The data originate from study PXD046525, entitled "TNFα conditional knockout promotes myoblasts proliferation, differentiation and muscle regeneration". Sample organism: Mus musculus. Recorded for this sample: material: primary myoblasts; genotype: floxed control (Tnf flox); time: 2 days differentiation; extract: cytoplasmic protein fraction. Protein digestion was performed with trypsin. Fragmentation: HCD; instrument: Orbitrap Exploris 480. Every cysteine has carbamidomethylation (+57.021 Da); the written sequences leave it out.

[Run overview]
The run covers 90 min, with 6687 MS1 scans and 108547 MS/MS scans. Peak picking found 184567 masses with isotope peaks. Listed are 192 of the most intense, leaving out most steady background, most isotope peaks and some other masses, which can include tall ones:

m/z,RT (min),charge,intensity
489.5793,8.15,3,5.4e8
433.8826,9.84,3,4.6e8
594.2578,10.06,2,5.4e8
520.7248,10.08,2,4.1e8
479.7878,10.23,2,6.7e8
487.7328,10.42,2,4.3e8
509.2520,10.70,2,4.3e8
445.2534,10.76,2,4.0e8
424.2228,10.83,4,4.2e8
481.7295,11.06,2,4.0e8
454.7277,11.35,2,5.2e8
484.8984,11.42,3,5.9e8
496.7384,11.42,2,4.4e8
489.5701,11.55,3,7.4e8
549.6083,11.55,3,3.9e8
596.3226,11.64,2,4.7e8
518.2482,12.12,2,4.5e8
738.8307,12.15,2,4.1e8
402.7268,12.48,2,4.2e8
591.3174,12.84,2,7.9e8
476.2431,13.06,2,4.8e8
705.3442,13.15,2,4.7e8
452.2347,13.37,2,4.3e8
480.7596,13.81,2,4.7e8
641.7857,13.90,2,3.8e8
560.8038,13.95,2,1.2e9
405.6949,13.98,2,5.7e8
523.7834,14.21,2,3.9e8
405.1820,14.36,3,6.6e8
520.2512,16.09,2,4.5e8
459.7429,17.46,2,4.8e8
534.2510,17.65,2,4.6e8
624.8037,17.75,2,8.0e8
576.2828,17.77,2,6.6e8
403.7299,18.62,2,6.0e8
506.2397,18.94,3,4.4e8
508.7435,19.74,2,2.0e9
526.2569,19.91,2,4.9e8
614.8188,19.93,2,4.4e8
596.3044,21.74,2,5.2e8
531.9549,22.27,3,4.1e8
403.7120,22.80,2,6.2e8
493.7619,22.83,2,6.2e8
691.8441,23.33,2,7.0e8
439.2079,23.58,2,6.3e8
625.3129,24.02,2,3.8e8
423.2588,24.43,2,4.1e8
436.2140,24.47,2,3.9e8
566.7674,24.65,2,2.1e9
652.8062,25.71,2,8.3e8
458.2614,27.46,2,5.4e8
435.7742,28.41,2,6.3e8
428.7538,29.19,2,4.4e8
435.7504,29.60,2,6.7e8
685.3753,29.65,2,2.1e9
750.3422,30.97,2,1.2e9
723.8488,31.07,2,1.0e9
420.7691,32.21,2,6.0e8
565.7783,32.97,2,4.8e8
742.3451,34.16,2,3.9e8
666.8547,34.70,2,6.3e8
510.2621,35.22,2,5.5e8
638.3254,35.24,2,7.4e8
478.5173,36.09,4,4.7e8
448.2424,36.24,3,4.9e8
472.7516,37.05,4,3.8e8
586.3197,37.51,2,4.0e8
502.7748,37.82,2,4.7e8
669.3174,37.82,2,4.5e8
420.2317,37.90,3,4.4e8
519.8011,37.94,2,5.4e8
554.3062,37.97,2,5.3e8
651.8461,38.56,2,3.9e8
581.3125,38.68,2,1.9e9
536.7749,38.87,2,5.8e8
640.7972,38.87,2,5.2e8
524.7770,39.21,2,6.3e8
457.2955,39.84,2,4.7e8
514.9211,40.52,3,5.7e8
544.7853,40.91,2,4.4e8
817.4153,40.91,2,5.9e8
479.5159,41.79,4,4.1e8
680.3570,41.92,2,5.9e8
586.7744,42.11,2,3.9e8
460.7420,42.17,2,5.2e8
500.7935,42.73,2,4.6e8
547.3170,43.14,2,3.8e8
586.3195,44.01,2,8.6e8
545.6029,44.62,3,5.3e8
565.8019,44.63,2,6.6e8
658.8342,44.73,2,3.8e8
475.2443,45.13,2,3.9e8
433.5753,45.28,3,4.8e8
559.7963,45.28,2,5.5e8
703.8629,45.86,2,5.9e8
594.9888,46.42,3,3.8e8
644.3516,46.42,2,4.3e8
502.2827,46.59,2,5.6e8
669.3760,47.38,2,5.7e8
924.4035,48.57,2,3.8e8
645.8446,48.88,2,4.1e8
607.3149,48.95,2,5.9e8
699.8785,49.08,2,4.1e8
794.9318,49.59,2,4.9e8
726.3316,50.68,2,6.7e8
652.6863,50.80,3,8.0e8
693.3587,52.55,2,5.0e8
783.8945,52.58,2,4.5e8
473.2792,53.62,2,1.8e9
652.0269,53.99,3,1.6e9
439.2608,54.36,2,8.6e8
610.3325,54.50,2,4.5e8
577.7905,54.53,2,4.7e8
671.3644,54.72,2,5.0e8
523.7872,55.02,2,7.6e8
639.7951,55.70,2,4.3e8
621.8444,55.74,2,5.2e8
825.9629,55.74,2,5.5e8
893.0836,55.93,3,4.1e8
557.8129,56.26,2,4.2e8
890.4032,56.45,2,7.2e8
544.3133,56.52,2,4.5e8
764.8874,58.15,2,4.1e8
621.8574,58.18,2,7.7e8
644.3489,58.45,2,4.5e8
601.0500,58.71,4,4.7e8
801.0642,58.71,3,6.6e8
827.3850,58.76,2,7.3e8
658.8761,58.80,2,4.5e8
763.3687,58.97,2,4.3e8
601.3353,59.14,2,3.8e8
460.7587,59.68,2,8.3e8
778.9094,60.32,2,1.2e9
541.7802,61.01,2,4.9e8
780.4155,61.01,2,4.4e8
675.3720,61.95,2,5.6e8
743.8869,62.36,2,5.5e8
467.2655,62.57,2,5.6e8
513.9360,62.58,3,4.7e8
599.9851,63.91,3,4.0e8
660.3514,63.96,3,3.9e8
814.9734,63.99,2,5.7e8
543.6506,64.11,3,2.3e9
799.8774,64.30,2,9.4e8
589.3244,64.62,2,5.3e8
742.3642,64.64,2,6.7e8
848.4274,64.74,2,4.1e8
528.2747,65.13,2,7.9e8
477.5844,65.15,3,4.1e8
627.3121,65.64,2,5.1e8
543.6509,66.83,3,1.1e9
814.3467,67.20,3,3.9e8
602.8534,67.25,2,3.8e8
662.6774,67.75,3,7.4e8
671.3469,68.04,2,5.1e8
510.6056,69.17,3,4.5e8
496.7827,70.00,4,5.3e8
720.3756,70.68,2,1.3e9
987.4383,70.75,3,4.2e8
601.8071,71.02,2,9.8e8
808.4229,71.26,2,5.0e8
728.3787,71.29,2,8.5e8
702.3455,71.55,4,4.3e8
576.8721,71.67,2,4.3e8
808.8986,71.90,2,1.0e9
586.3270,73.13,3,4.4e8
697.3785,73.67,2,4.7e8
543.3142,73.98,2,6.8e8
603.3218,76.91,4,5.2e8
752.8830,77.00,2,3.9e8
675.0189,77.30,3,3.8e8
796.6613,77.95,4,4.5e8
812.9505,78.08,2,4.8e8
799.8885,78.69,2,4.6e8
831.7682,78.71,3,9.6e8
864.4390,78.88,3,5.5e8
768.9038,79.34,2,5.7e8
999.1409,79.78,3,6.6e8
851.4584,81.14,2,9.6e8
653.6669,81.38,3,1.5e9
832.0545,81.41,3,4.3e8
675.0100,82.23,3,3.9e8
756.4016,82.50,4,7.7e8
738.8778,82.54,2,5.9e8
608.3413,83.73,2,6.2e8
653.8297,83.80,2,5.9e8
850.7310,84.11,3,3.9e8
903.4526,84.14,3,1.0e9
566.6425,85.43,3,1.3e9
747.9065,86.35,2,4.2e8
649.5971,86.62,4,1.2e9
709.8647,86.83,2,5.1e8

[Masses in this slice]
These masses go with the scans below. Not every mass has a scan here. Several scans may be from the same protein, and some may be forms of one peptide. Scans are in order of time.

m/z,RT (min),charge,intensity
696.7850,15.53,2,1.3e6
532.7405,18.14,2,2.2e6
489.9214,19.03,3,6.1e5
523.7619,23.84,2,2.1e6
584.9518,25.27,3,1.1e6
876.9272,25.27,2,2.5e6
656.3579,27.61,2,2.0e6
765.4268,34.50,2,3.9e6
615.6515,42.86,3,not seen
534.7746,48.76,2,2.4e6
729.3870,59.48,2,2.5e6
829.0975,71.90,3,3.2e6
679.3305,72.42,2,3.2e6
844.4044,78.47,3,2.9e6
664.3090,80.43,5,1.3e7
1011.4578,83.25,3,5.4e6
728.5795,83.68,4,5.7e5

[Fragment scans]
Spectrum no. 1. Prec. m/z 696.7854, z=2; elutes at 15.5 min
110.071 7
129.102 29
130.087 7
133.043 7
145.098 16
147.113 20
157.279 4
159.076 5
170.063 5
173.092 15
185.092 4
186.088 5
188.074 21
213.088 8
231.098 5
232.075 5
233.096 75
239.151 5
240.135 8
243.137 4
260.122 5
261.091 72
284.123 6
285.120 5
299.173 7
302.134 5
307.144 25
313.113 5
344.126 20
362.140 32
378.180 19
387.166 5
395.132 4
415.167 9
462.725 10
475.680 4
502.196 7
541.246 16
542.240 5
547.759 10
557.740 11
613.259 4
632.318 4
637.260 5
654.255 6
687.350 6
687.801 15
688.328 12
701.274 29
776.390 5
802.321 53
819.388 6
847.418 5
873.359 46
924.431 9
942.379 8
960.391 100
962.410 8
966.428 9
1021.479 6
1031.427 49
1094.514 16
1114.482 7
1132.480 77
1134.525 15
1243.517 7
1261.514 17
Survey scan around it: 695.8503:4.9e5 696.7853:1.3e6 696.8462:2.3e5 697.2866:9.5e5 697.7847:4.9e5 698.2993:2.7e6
Potential peptides:
- METASATCYACK (0.99)
From: Phospholipid-transporting ATPase IH (Atp11a, P98197)
Peaks accounted for: 129.102 = y1-H2O | 130.087 = y1-NH3 | 133.043 = imm. C(cam) | 145.098 = internal TA-CO | 147.113 = y1 | 159.076 = internal AS | 173.092 = internal TA | 213.088 = internal ET-H2O | 231.098 = internal ET | 232.075 = internal AC | 233.096 = a2 | 260.122 = internal TAS | 261.091 = b2 | 284.123 = internal ETA-H2O | 302.134 = internal ETA | 307.144 = y2 | 344.126 = b3-H2O | 362.140 = b3 | 378.180 = y3 | 415.167 = b4-H2O | 502.196 = b5-H2O | 541.246 = y4 | 557.740 = y10-H2O^2 | 701.274 = y5 | 802.321 = y6 | 873.359 = y7 | 942.379 = y8-H2O | 960.391 = y8 | 1031.427 = y9 | 1132.480 = y10 | 1243.517 = y11-H2O | 1261.514 = y11

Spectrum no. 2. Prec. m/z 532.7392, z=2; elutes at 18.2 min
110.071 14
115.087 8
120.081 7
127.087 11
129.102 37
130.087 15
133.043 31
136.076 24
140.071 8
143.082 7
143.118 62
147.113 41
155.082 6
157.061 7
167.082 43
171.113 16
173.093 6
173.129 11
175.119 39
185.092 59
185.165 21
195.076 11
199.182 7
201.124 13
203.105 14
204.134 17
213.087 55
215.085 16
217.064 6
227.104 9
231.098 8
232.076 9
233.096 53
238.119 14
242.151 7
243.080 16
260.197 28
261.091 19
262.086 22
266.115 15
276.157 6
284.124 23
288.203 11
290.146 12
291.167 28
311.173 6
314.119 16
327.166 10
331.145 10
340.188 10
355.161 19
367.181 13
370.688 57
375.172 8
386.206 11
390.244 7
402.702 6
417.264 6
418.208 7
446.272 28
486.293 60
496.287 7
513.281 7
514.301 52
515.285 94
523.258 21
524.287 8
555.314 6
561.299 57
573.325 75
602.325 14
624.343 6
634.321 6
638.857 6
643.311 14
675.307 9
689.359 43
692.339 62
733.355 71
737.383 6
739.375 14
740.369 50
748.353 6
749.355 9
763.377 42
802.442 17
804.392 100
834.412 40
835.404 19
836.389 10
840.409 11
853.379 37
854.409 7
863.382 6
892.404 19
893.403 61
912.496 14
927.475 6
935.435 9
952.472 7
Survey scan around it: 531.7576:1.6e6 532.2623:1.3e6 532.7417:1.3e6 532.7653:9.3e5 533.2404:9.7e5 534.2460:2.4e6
Potential peptides:
- EMACSPELK (0.90)
From: TBC1 domain family member 2B (Tbc1d2b, Q3U0J8)
Peaks accounted for: 129.102 = y1-H2O | 130.087 = y1-NH3 | 133.043 = imm. C(cam) | 147.113 = y1 | 233.096 = a2 | 243.080 = b2-H2O | 260.197 = y2 | 261.091 = b2 | 314.119 = b3-H2O | 340.188 = internal PEL | 367.181 = y6^2 | 402.702 = y7^2 | 486.293 = y4 | 555.314 = y5-H2O | 573.325 = y5 | 733.355 = y6 | 804.392 = y7 | 935.435 = y8

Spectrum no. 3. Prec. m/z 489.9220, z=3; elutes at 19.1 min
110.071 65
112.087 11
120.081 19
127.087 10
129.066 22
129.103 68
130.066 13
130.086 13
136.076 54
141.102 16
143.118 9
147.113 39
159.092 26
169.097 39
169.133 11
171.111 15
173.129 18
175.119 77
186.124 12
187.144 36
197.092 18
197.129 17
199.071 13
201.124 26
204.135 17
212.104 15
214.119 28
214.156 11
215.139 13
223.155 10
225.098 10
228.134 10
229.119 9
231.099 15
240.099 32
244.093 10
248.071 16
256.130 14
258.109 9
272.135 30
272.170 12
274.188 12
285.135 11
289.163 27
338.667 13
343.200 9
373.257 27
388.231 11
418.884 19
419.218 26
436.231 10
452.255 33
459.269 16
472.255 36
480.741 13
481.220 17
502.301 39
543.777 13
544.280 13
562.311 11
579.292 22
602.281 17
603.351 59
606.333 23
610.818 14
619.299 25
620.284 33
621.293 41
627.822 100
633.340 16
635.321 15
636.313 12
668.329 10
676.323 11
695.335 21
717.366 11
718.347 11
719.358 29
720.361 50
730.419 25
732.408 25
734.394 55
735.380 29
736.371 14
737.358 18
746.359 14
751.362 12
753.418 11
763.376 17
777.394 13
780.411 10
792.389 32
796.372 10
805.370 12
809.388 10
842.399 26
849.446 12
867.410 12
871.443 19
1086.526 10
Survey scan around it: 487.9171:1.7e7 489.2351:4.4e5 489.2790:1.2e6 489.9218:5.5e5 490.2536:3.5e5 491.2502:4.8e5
Potential peptides:
- VNPANTHQFAVGGR (0.99)
From: DDB1- and CUL4-associated factor 8 (Dcaf8, Q8N7N5)
Peaks accounted for: 110.071 = imm. H | 112.087 = imm. R-NH3 | 120.081 = imm. F | 175.119 = y1 | 186.124 = a2 | 197.092 = b2-NH3 | 214.119 = b2 | 228.134 = internal AVG | 272.135 = y3-NH3 | 289.163 = y3 | 388.231 = y4 | 418.884 = y12^3 | 419.218 = y12^3 isotope | 436.231 = y8^2 | 459.269 = y5 | 543.777 = y10^2 | 544.280 = y10^2 isotope | 579.292 = y11^2 | 606.333 = y6 | 627.822 = y12^2 | 676.323 = y13-NH3^2 | 717.366 = y7-NH3 | 734.394 = y7

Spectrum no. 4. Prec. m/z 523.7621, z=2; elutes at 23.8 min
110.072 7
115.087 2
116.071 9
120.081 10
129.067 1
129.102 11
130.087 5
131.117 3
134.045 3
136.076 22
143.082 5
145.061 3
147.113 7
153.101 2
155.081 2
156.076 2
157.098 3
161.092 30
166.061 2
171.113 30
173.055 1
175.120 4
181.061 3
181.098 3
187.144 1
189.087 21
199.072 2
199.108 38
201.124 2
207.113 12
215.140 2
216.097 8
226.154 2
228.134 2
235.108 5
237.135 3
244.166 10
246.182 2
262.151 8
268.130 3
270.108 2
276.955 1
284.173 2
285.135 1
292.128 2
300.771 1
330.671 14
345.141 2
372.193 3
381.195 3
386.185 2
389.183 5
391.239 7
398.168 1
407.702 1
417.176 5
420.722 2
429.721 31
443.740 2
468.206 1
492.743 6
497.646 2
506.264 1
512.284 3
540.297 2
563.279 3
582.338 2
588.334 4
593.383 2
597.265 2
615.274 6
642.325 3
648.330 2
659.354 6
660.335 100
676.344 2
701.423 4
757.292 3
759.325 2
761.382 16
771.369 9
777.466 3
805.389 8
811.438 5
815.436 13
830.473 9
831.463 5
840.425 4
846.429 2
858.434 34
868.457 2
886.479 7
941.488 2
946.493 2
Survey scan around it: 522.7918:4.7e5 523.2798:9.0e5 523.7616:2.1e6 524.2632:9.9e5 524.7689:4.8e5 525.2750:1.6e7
Potential peptides:
- TSPTPGDFPK (0.99)
From: TBC1 domain family member 2B (Tbc1d2b, Q3U0J8)
Peaks accounted for: 120.081 = imm. F | 129.102 = y1-H2O | 130.087 = y1-NH3 | 145.061 = internal GD-CO | 147.113 = y1 | 155.081 = internal PG | 161.092 = a2 | 171.113 = internal PT-CO | 173.055 = internal GD | 181.098 = internal PT-H2O | 189.087 = b2 | 199.108 = internal PT | 226.154 = y2-H2O | 244.166 = y2 | 268.130 = b3-H2O | 270.108 = internal PGD | 330.671 = y6^2 | 372.193 = y7-H2O^2 | 381.195 = y7^2 | 417.176 = internal PGDF | 429.721 = y8^2 | 468.206 = internal PTPGD | 506.264 = y4 | 563.279 = y5 | 615.274 = internal PTPGDF | 642.325 = y6-H2O | 660.335 = y6 | 761.382 = y7 | 840.425 = y8-H2O | 858.434 = y8

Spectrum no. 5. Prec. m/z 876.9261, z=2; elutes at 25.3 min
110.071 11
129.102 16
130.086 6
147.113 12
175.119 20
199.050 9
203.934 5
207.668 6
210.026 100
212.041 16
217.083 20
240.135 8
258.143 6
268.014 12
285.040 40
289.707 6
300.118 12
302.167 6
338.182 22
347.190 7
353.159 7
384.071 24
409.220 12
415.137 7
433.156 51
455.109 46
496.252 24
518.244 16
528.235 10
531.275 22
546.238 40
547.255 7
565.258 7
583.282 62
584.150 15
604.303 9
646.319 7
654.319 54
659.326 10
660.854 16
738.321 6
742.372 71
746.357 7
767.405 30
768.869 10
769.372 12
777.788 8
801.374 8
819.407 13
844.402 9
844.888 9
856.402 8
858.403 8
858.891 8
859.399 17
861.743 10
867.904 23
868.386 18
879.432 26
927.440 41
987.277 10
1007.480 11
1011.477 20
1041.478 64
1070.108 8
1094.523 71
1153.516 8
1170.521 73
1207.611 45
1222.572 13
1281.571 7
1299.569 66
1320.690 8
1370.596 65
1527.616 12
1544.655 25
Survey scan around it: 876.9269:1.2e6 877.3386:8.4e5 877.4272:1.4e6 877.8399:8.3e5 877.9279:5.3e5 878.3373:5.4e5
Potential peptides:
- DTTDIISQHPNPSAEK (0.99)
From: TBC1 domain family member 2B (Tbc1d2b, Q3U0J8)
Peaks accounted for: 110.071 = imm. H | 129.102 = y1-H2O | 130.086 = y1-NH3 | 147.113 = y1 | 217.083 = b2 | 258.143 = y2-H2O | 300.118 = b3-H2O | 347.190 = y3 | 353.159 = internal SQH | 433.156 = b4 | 518.244 = a5 | 528.235 = b5-H2O | 531.275 = y5 | 546.238 = b5 | 604.303 = y11^2 | 659.326 = b6 | 660.854 = y12^2 | 742.372 = y7 | 746.357 = b7 | 819.407 = y15^2 | 856.402 = b8-H2O | 867.904 = prec-H2O^2 | 879.432 = y8 | 1007.480 = y9 | 1011.477 = b9 | 1094.523 = y10 | 1207.611 = y11 | 1222.572 = b11 | 1320.690 = y12

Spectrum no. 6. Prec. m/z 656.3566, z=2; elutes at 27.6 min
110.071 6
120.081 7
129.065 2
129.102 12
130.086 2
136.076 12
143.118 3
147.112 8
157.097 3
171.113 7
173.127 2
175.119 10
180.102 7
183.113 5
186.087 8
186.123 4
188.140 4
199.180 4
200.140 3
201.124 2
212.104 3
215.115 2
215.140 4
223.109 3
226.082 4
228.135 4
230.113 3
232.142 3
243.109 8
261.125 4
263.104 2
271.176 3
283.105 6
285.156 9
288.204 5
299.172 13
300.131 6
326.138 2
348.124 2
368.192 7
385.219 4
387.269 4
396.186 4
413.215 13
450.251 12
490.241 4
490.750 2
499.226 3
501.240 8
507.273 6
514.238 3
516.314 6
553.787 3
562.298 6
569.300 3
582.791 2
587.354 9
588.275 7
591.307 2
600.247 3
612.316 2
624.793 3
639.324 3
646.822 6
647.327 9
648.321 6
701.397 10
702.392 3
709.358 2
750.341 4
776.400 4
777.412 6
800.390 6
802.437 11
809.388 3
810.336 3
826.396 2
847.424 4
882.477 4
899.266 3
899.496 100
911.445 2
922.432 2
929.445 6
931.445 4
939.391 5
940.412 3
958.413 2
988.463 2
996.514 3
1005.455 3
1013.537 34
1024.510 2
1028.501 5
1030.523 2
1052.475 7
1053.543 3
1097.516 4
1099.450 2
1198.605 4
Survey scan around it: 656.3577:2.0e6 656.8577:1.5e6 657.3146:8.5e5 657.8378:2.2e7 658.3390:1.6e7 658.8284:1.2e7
Potential peptides:
- LGQNPTNAEVLR (0.99)
From: Myosin light chain 4 (Myl4, P09541)
Peaks accounted for: 143.118 = a2 | 171.113 = b2 | 175.119 = y1 | 186.087 = internal GQ | 212.104 = internal NP | 215.115 = internal QN-CO | 243.109 = internal QN | 271.176 = a3 | 288.204 = y2 | 299.172 = b3 | 300.131 = internal GQN | 385.219 = a4 | 387.269 = y3 | 396.186 = b4-NH3 | 413.215 = b4 | 450.251 = y8^2 | 507.273 = y9^2 | 516.314 = y4 | 562.298 = y10-H2O^2 | 587.354 = y5 | 701.397 = y6 | 802.437 = y7 | 899.496 = y8 | 996.514 = y9-NH3 | 1013.537 = y9 | 1024.510 = b10

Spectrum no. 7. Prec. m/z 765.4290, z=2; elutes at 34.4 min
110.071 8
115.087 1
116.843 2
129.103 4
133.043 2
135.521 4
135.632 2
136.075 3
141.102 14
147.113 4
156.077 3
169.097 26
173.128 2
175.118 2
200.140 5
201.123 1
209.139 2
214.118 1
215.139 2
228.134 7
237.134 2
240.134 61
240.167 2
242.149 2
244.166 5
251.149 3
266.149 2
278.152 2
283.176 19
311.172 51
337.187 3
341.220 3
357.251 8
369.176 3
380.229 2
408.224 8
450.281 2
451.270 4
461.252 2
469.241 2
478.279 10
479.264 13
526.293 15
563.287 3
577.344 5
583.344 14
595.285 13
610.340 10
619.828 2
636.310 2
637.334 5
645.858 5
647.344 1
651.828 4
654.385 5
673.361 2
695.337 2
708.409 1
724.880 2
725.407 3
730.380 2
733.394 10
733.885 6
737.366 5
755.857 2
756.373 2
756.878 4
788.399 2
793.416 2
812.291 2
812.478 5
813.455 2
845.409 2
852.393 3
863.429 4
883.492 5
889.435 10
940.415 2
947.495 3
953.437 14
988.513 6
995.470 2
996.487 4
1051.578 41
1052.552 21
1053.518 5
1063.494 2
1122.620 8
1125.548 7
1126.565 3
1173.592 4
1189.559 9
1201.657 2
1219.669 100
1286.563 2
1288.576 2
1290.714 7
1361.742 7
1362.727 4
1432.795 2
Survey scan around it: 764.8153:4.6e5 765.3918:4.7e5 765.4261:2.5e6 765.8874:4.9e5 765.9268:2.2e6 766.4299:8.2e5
Potential peptides:
- PAAAPAPAASAAPEPLK (0.90)
From: Myosin light chain 4 (Myl4, P09541)
Peaks accounted for: 129.103 = y1-H2O | 141.102 = a2 | 147.113 = y1 | 169.097 = b2 | 214.118 = internal AAA | 240.134 = b3 | 266.149 = internal PAP | 283.176 = a4 | 311.172 = b4 | 337.187 = internal APAP | 357.251 = y3 | 369.176 = internal AAPE | 380.229 = a5 | 408.224 = b5 | 451.270 = a6 | 461.252 = b6-H2O | 469.241 = internal PAASAA | 479.264 = b6 | 526.293 = y11^2 | 583.344 = y5 | 610.340 = y13^2 | 637.334 = y14-NH3^2 | 645.858 = y14^2 | 647.344 = b8 | 654.385 = y6 | 883.492 = y9 | 947.495 = b12 | 1051.578 = y11 | 1122.620 = y12 | 1173.592 = b14 | 1201.657 = y13-H2O | 1219.669 = y13 | 1290.714 = y14 | 1361.742 = y15 | 1432.795 = y16

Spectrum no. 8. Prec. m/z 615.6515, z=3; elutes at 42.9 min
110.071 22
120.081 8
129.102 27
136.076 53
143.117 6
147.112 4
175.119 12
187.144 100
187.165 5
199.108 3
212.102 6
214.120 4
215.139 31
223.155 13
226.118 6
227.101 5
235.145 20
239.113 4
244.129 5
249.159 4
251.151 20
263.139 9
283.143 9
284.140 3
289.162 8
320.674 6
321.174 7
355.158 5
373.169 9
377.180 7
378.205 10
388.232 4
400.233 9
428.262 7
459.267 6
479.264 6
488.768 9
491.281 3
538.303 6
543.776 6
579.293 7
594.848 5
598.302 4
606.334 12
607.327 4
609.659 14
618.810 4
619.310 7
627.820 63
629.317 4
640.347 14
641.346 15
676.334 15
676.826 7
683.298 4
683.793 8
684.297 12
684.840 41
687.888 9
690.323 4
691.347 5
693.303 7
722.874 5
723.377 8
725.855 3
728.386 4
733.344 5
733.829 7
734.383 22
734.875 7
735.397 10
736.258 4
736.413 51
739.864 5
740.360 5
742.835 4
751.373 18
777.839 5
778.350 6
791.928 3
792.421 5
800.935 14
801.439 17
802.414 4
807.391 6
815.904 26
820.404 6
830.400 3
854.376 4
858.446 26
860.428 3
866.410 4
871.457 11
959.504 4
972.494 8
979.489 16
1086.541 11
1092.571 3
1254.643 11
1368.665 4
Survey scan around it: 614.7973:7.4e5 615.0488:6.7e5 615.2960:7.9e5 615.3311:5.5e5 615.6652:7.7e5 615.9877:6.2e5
Compared with scan 3, the neutral mass is about 377.19 Da heavier. Shared peaks include that scan's y3, y4, y5, y6, y7, y10^2, y11^2 and y12^2.
Potential peptides:
- TIYVNPANTHQFAVGGR (0.99)
From: DDB1- and CUL4-associated factor 8 (Dcaf8, Q8N7N5)
Peaks accounted for: 110.071 = imm. H | 120.081 = imm. F | 136.076 = imm. Y | 175.119 = y1 | 187.144 = a2 | 212.102 = internal NP | 214.120 = internal VN | 215.139 = b2 | 235.145 = internal YV-CO | 239.113 = internal TH | 263.139 = internal YV | 289.162 = y3 | 377.180 = internal YVN | 378.205 = b3 | 388.232 = y4 | 459.267 = y5 | 543.776 = y10^2 | 579.293 = y11^2 | 606.334 = y6 | 618.810 = y12-H2O^2 | 619.310 = y12-NH3^2 | 627.820 = y12^2 | 676.334 = y13-NH3^2 | 684.840 = y13^2 | 725.855 = y14-NH3^2 | 734.383 = y7 | 807.391 = b15^2 | 815.904 = y15^2 | 871.457 = y8 | 972.494 = y9 | 1086.541 = y10 | 1254.643 = y12 | 1368.665 = y13

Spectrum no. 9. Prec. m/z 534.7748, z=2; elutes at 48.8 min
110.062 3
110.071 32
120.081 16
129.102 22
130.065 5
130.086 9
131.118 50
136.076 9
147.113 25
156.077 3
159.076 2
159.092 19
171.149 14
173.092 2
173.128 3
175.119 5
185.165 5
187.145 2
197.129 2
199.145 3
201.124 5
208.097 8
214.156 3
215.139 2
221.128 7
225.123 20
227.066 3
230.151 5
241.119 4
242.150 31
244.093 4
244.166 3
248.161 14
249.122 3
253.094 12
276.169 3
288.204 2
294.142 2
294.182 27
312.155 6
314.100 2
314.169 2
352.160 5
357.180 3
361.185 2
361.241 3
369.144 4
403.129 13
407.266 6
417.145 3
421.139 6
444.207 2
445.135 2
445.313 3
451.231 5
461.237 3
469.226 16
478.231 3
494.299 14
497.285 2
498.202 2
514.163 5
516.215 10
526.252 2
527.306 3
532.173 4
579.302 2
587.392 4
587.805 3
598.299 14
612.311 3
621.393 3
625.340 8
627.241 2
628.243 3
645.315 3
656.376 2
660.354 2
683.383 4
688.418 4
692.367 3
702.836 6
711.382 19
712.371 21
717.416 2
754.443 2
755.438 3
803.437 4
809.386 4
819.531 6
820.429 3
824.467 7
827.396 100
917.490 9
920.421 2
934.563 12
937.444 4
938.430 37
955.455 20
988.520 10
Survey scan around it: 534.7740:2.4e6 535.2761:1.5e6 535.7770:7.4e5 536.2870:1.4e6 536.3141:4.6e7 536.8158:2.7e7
Potential peptides:
- LQDSMSIFK (0.99)
From: TBC1 domain family member 2B (Tbc1d2b, Q3U0J8)
Peaks accounted for: 120.081 = imm. F | 129.102 = y1-H2O | 130.086 = y1-NH3 | 147.113 = y1 | 173.128 = internal SI-CO | 201.124 = internal SI | 214.156 = a2 | 225.123 = b2-NH3 | 242.150 = b2 | 244.093 = internal QD | 276.169 = y2-H2O | 294.182 = y2 | 357.180 = b3 | 407.266 = y3 | 421.139 = internal DSMS | 444.207 = b4 | 469.226 = y8-H2O^2 | 478.231 = y8^2 | 494.299 = y4 | 625.340 = y5 | 712.371 = y6 | 809.386 = y7-H2O | 827.396 = y7 | 937.444 = y8-H2O | 938.430 = y8-NH3 | 955.455 = y8

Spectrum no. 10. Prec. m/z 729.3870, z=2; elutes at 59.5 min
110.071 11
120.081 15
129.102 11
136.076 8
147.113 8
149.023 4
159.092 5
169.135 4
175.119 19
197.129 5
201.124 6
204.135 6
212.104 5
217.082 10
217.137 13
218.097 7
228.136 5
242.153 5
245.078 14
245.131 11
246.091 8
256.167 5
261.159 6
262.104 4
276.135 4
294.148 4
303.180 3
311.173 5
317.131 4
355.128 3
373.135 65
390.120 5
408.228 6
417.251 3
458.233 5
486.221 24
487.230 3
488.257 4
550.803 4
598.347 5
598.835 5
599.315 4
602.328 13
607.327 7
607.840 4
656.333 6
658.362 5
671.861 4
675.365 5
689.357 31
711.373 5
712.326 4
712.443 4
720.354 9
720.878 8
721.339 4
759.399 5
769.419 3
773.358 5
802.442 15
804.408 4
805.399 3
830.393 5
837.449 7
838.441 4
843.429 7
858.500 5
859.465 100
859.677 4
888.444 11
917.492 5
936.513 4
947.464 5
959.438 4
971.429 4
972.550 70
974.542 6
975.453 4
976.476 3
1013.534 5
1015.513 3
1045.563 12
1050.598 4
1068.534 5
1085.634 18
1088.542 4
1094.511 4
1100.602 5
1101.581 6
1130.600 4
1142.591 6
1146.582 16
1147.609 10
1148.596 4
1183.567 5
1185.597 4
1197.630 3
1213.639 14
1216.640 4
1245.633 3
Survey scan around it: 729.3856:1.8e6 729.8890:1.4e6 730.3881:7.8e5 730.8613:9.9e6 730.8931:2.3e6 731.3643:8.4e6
Potential peptides:
- DEQILGLSGQLER (0.99)
From: TBC1 domain family member 2B (Tbc1d2b, Q3U0J8)
Peaks accounted for: 175.119 = y1 | 201.124 = internal LS | 217.082 = a2 | 242.153 = internal QI | 245.078 = b2 | 355.128 = b3-H2O | 373.135 = b3 | 417.251 = y3 | 486.221 = b4 | 598.347 = y11-H2O^2 | 598.835 = y11-NH3^2 | 602.328 = y5 | 656.333 = b6 | 689.357 = y6 | 720.878 = prec-NH3^2 | 769.419 = b7 | 802.442 = y7 | 838.441 = b8-H2O | 859.465 = y8 | 972.550 = y9 | 1085.634 = y10

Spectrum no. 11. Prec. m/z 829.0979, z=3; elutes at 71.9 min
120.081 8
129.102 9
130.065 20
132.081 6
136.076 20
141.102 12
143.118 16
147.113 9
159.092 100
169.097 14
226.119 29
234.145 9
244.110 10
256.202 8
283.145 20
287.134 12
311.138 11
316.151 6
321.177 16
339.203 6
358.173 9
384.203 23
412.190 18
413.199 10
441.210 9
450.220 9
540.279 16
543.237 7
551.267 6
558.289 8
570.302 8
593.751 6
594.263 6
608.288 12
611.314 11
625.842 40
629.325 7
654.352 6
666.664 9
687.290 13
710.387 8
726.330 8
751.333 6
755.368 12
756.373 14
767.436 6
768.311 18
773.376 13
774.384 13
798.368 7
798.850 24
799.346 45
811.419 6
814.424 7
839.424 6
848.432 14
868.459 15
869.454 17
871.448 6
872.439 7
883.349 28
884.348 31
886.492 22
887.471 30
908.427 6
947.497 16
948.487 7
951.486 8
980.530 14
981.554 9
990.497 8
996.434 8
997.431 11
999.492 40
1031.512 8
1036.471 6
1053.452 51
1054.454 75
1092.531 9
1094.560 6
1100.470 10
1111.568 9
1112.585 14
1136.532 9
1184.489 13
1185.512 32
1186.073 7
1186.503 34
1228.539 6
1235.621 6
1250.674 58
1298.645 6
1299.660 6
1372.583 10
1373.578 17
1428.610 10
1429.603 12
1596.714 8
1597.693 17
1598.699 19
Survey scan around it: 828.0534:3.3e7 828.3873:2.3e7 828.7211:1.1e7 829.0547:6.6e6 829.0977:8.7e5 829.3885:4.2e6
Potential peptides:
- YFTNPQISQGVPGDTLELLHQK (0.90)
From: TBC1 domain family member 2B (Tbc1d2b, Q3U0J8)
Peaks accounted for: 120.081 = imm. F | 129.102 = y1-H2O | 136.076 = imm. Y | 147.113 = y1 | 283.145 = a2 | 311.138 = b2 | 412.190 = b3 | 625.842 = y11^2 | 751.333 = b6 | 767.436 = y6 | 811.419 = y15^2 | 980.530 = y18^2 | 981.554 = y8 | 1136.532 = b10 | 1235.621 = b11 | 1250.674 = y11

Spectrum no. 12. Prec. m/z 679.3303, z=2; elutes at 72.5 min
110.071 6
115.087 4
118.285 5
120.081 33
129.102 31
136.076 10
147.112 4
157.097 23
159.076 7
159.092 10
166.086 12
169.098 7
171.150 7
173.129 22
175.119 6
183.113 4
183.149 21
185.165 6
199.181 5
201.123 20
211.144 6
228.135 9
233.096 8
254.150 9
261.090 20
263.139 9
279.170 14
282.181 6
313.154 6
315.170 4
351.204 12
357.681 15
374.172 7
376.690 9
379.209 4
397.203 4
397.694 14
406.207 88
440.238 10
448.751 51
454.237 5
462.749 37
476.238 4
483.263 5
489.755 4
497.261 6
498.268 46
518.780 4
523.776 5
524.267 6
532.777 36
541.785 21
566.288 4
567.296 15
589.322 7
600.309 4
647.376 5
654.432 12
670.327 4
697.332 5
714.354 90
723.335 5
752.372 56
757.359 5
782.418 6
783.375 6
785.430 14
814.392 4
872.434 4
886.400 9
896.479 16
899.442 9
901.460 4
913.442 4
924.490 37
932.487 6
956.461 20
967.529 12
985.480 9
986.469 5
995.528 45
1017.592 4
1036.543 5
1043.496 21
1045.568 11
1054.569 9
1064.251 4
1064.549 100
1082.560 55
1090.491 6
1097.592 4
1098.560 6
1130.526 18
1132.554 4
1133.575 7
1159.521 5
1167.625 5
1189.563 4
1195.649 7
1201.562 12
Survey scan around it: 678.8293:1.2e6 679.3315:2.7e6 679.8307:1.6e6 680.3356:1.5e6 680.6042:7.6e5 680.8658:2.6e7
Potential peptides:
- GVASSGFPFEFGR (0.99)
From: TBC1 domain family member 2B (Tbc1d2b, Q3U0J8)
Peaks accounted for: 120.081 = imm. F | 129.102 = a2 | 157.097 = b2 | 175.119 = y1 | 228.135 = b3 | 315.170 = b4 | 376.690 = y6^2 | 379.209 = y3 | 670.327 = prec-H2O^2 | 752.372 = y6 | 899.442 = y7 | 956.461 = y8 | 1043.496 = y9 | 1130.526 = y10 | 1201.562 = y11

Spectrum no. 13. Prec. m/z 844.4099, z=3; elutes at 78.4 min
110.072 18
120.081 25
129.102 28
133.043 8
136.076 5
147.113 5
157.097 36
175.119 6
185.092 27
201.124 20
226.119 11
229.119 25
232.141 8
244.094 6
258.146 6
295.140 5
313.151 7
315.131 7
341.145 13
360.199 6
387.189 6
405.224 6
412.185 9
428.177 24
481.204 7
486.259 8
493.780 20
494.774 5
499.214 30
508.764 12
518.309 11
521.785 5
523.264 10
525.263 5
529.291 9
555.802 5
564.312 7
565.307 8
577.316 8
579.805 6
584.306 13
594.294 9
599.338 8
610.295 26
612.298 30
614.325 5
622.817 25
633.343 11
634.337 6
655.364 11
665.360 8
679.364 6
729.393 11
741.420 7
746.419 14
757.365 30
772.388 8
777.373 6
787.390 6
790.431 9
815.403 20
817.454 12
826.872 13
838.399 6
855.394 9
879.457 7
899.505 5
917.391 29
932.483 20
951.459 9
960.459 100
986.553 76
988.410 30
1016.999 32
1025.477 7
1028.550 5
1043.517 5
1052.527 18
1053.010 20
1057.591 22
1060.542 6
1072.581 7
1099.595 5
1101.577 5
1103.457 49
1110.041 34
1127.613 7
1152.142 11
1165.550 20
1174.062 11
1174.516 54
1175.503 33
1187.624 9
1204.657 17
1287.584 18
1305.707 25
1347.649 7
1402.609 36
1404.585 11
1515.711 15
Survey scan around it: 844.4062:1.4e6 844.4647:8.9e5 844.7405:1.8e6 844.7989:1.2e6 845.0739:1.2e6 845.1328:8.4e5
Potential peptides:
- SPQDALPLGHLDIADACFSYQGR (0.99)
From: TBC1 domain family member 2B (Tbc1d2b, Q3U0J8)
Peaks accounted for: 110.072 = imm. H | 120.081 = imm. F | 133.043 = imm. C(cam) | 136.076 = imm. Y | 157.097 = a2 | 175.119 = y1 | 185.092 = b2 | 226.119 = internal PQ | 232.141 = y2 | 244.094 = internal QD | 295.140 = b3-H2O | 313.151 = b3 | 315.131 = internal QDA | 341.145 = internal PQD | 360.199 = y3 | 405.224 = internal PLGH | 412.185 = internal PQDA | 428.177 = b4 | 481.204 = b5-H2O | 499.214 = b5 | 508.764 = b10^2 | 518.309 = internal PLGHL | 523.264 = y4 | 565.307 = b11^2 | 584.306 = a6 | 594.294 = b6-H2O | 610.295 = y5 | 612.298 = b6 | 622.817 = b12^2 | 679.364 = b13^2 | 757.365 = y6 | 772.388 = b15^2 | 826.872 = y14^2 | 838.399 = prec-H2O^3 | 855.394 = y15^2 | 879.457 = b9 | 917.391 = y7 | 951.459 = y17-H2O^2 | 960.459 = y17^2 | 1016.999 = y18^2 | 1043.517 = y19-H2O^2 | 1052.527 = y19^2 | 1103.457 = y9 | 1110.041 = y20^2 | 1165.550 = y21-NH3^2 | 1174.062 = y21^2 | 1287.584 = y11 | 1402.609 = y12 | 1515.711 = y13
Likely co-fragmented peptide: VETGVLKPGM[Oxidation]VVTFAPVNVTTEVK (3+), giving 147.113 = y1 | 229.119 = b2 | 387.189 = b4 | 486.259 = b5 | 599.338 = b6 | 790.431 = y7 | 986.553 = y9 | 1028.550 = b10 | 1057.591 = y10 | 1127.613 = b11 | 1204.657 = y11 | 1305.707 = y12

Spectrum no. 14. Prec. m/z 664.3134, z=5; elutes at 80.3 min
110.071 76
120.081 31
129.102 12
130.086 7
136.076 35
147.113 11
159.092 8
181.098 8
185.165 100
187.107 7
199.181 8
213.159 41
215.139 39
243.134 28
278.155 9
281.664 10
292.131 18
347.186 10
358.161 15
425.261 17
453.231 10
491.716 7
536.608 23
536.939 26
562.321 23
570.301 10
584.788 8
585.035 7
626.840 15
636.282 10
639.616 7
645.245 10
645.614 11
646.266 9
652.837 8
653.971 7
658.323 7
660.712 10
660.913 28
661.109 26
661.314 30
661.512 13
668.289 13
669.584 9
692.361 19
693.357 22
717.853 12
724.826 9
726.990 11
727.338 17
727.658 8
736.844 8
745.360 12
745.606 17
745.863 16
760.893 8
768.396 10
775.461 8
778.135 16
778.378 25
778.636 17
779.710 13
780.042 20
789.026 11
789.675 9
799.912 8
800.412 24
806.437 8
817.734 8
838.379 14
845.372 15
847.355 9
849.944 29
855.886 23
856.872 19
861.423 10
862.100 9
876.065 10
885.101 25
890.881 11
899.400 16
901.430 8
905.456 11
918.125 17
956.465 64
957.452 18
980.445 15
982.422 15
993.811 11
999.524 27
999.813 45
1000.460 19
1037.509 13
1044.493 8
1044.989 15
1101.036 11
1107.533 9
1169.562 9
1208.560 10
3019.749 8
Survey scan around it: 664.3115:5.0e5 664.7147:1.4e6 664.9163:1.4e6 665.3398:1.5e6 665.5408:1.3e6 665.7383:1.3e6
Potential peptides:
- ERDEDSLHHTDLFDSHMLWFLMHHLR (0.99)
From: DDB1- and CUL4-associated factor 8 (Dcaf8, Q8N7N5)
Peaks accounted for: 110.071 = imm. H | 120.081 = imm. F | 159.092 = imm. W | 281.664 = y4^2 | 347.186 = y5^2 | 425.261 = y3 | 491.716 = b8^2 | 536.608 = y12^3 | 536.939 = y12^3 isotope | 562.321 = y4 | 570.301 = y8^2 | 626.840 = y9^2 | 645.245 = b5 | 645.614 = b16^3 | 660.712 = prec-H2O^5 | 660.913 = prec-NH3^5 | 661.109 = prec-NH3^5 isotope | 661.314 = prec-NH3^5 2nd isotope | 661.512 = prec-NH3^5 3rd isotope | 668.289 = b11^2 | 692.361 = y10^2 | 693.357 = y5 | 724.826 = b12^2 | 726.990 = b18^3 | 760.893 = y11^2 | 789.026 = b19^3 | 806.437 = y6 | 845.372 = b7 | 847.355 = b14-NH3^2 | 855.886 = b14^2 | 890.881 = b15-NH3^2 | 899.400 = b15^2 | 982.422 = b8

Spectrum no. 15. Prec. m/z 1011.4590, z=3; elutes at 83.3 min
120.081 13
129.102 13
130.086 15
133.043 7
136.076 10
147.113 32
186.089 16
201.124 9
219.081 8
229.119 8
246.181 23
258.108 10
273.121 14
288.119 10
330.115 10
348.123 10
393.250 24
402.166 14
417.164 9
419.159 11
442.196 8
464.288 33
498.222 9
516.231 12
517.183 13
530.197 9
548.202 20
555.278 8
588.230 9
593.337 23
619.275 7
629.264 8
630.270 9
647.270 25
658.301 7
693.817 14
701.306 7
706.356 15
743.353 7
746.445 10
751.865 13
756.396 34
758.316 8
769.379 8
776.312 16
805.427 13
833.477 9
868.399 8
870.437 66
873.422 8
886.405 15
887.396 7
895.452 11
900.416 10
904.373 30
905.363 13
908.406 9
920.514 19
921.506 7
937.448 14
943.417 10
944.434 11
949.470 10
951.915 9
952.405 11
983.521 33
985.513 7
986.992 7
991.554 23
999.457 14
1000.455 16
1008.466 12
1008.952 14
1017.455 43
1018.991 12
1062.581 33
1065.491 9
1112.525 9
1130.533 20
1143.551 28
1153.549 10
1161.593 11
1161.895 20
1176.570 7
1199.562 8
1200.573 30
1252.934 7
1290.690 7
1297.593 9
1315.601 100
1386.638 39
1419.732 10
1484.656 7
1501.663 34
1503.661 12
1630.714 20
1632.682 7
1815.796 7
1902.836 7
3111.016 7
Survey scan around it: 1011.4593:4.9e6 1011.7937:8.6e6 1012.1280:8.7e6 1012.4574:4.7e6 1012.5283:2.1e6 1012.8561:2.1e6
Potential peptides:
- MSEAEVEQLLSGQEDAN[Deamidated]GCINYEAFVK (0.99)
From: Myosin light chain 4 (Myl4, P09541)
Peaks accounted for: 120.081 = imm. F | 129.102 = y1-H2O | 130.086 = y1-NH3 | 133.043 = imm. C(cam) | 136.076 = imm. Y | 147.113 = y1 | 186.089 = internal GQ | 201.124 = internal LS | 219.081 = b2 | 229.119 = internal EV | 246.181 = y2 | 258.108 = internal EQ | 273.121 = internal SGQ | 288.119 = internal SEA | 330.115 = b3-H2O | 348.123 = b3 | 393.250 = y3 | 417.164 = internal SEAE | 419.159 = b4 | 464.288 = y4 | 530.197 = b5-H2O | 548.202 = b5 | 593.337 = y5 | 619.275 = a6 | 629.264 = b6-H2O | 647.270 = b6 | 658.301 = y11^2 | 693.817 = y12^2 | 756.396 = y6 | 776.312 = b7 | 870.437 = y7 | 904.373 = b8 | 908.406 = y16^2 | 951.915 = y17^2 | 983.521 = y8 | 999.457 = b9-H2O | 1000.455 = b9-H2O isotope | 1008.466 = y18^2 | 1017.455 = b9 | 1112.525 = b10-H2O | 1130.533 = b10 | 1143.551 = y9 | 1199.562 = b11-H2O | 1200.573 = y10 | 1297.593 = y11-H2O | 1315.601 = y11 | 1386.638 = y12 | 1501.663 = y13 | 1630.714 = y14 | 1815.796 = y16 | 1902.836 = y17

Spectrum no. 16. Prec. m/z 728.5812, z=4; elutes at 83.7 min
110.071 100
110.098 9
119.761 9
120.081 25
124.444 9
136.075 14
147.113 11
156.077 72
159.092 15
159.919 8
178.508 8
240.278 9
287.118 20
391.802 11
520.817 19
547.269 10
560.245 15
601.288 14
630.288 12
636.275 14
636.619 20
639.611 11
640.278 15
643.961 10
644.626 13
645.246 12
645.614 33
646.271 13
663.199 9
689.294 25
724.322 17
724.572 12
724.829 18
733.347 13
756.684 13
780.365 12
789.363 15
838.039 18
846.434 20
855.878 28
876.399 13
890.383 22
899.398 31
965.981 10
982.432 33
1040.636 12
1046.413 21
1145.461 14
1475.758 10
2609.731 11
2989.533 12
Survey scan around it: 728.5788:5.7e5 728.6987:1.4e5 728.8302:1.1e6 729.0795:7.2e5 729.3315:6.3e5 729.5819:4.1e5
Compared with scan 14, the neutral mass is about 406.23 Da lighter. The peaks in common include that scan's b5, b8, b12^2, b14^2, b15^2 and b16^3. Shifted by that mass: that scan's y5 to 287.118 (y2 here).
Potential peptides:
- ERDEDSLHHTDLFDSHMLWFLMH (0.99)
From: DDB1- and CUL4-associated factor 8 (Dcaf8, Q8N7N5)
Peaks accounted for: 110.071 = imm. H | 120.081 = imm. F | 156.077 = y1 | 159.092 = imm. W | 287.118 = y2 | 547.269 = y4 | 560.245 = b9^2 | 601.288 = y9^2 | 643.961 = y15^3 | 645.246 = b5 | 645.614 = b16^3 | 689.294 = b17^3 | 724.322 = prec-NH3^4 | 724.572 = prec-NH3^4 isotope | 724.829 = b12^2 | 733.347 = y5 | 789.363 = b13-H2O^2 | 838.039 = b20^3 | 846.434 = y6 | 855.878 = b14^2 | 890.383 = b15-H2O^2 | 899.398 = b15^2 | 982.432 = b8

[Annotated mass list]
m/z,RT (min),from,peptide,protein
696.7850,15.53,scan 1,METASATCYACK,Atp11a
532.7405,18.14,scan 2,EMACSPELK,Tbc1d2b
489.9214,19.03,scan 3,VNPANTHQFAVGGR,Dcaf8
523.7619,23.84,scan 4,TSPTPGDFPK,Tbc1d2b
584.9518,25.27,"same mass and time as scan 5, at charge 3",DTTDIISQHPNPSAEK,Tbc1d2b
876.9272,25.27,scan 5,DTTDIISQHPNPSAEK,Tbc1d2b
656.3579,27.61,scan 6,LGQNPTNAEVLR,Myl4
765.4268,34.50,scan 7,PAAAPAPAASAAPEPLK,Myl4
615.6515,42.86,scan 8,TIYVNPANTHQFAVGGR,Dcaf8
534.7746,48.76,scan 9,LQDSMSIFK,Tbc1d2b
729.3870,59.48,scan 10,DEQILGLSGQLER,Tbc1d2b
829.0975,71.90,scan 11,YFTNPQISQGVPGDTLELLHQK,Tbc1d2b
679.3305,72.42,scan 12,GVASSGFPFEFGR,Tbc1d2b
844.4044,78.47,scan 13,SPQDALPLGHLDIADACFSYQGR,Tbc1d2b
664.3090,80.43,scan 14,ERDEDSLHHTDLFDSHMLWFLMHHLR,Dcaf8
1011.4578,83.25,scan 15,MSEAEVEQLLSGQEDAN[Deamidated]GCINYEAFVK,Myl4
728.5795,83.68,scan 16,ERDEDSLHHTDLFDSHMLWFLMH,Dcaf8

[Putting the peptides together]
- Scans 2, 4, 5, 9, 10, 11, 12 and 13: 8 peptides of TBC1 domain family member 2B (Tbc1d2b, Q3U0J8). These scans cover residues 72-94, 154-163, 169-184, 283-295, 382-416, 650-658 and 880-888 of its 965 residues.
- Scans 3, 8, 14 and 16: 4 peptides of DDB1- and CUL4-associated factor 8 (Dcaf8, Q8N7N5). These scans cover residues 330-346 and 522-547 of its 591 residues.
- Scans 6, 7 and 15: 3 peptides of Myosin light chain 4 (Myl4, P09541). These scans cover residues 15-31, 81-92 and 162-188 of its 193 residues.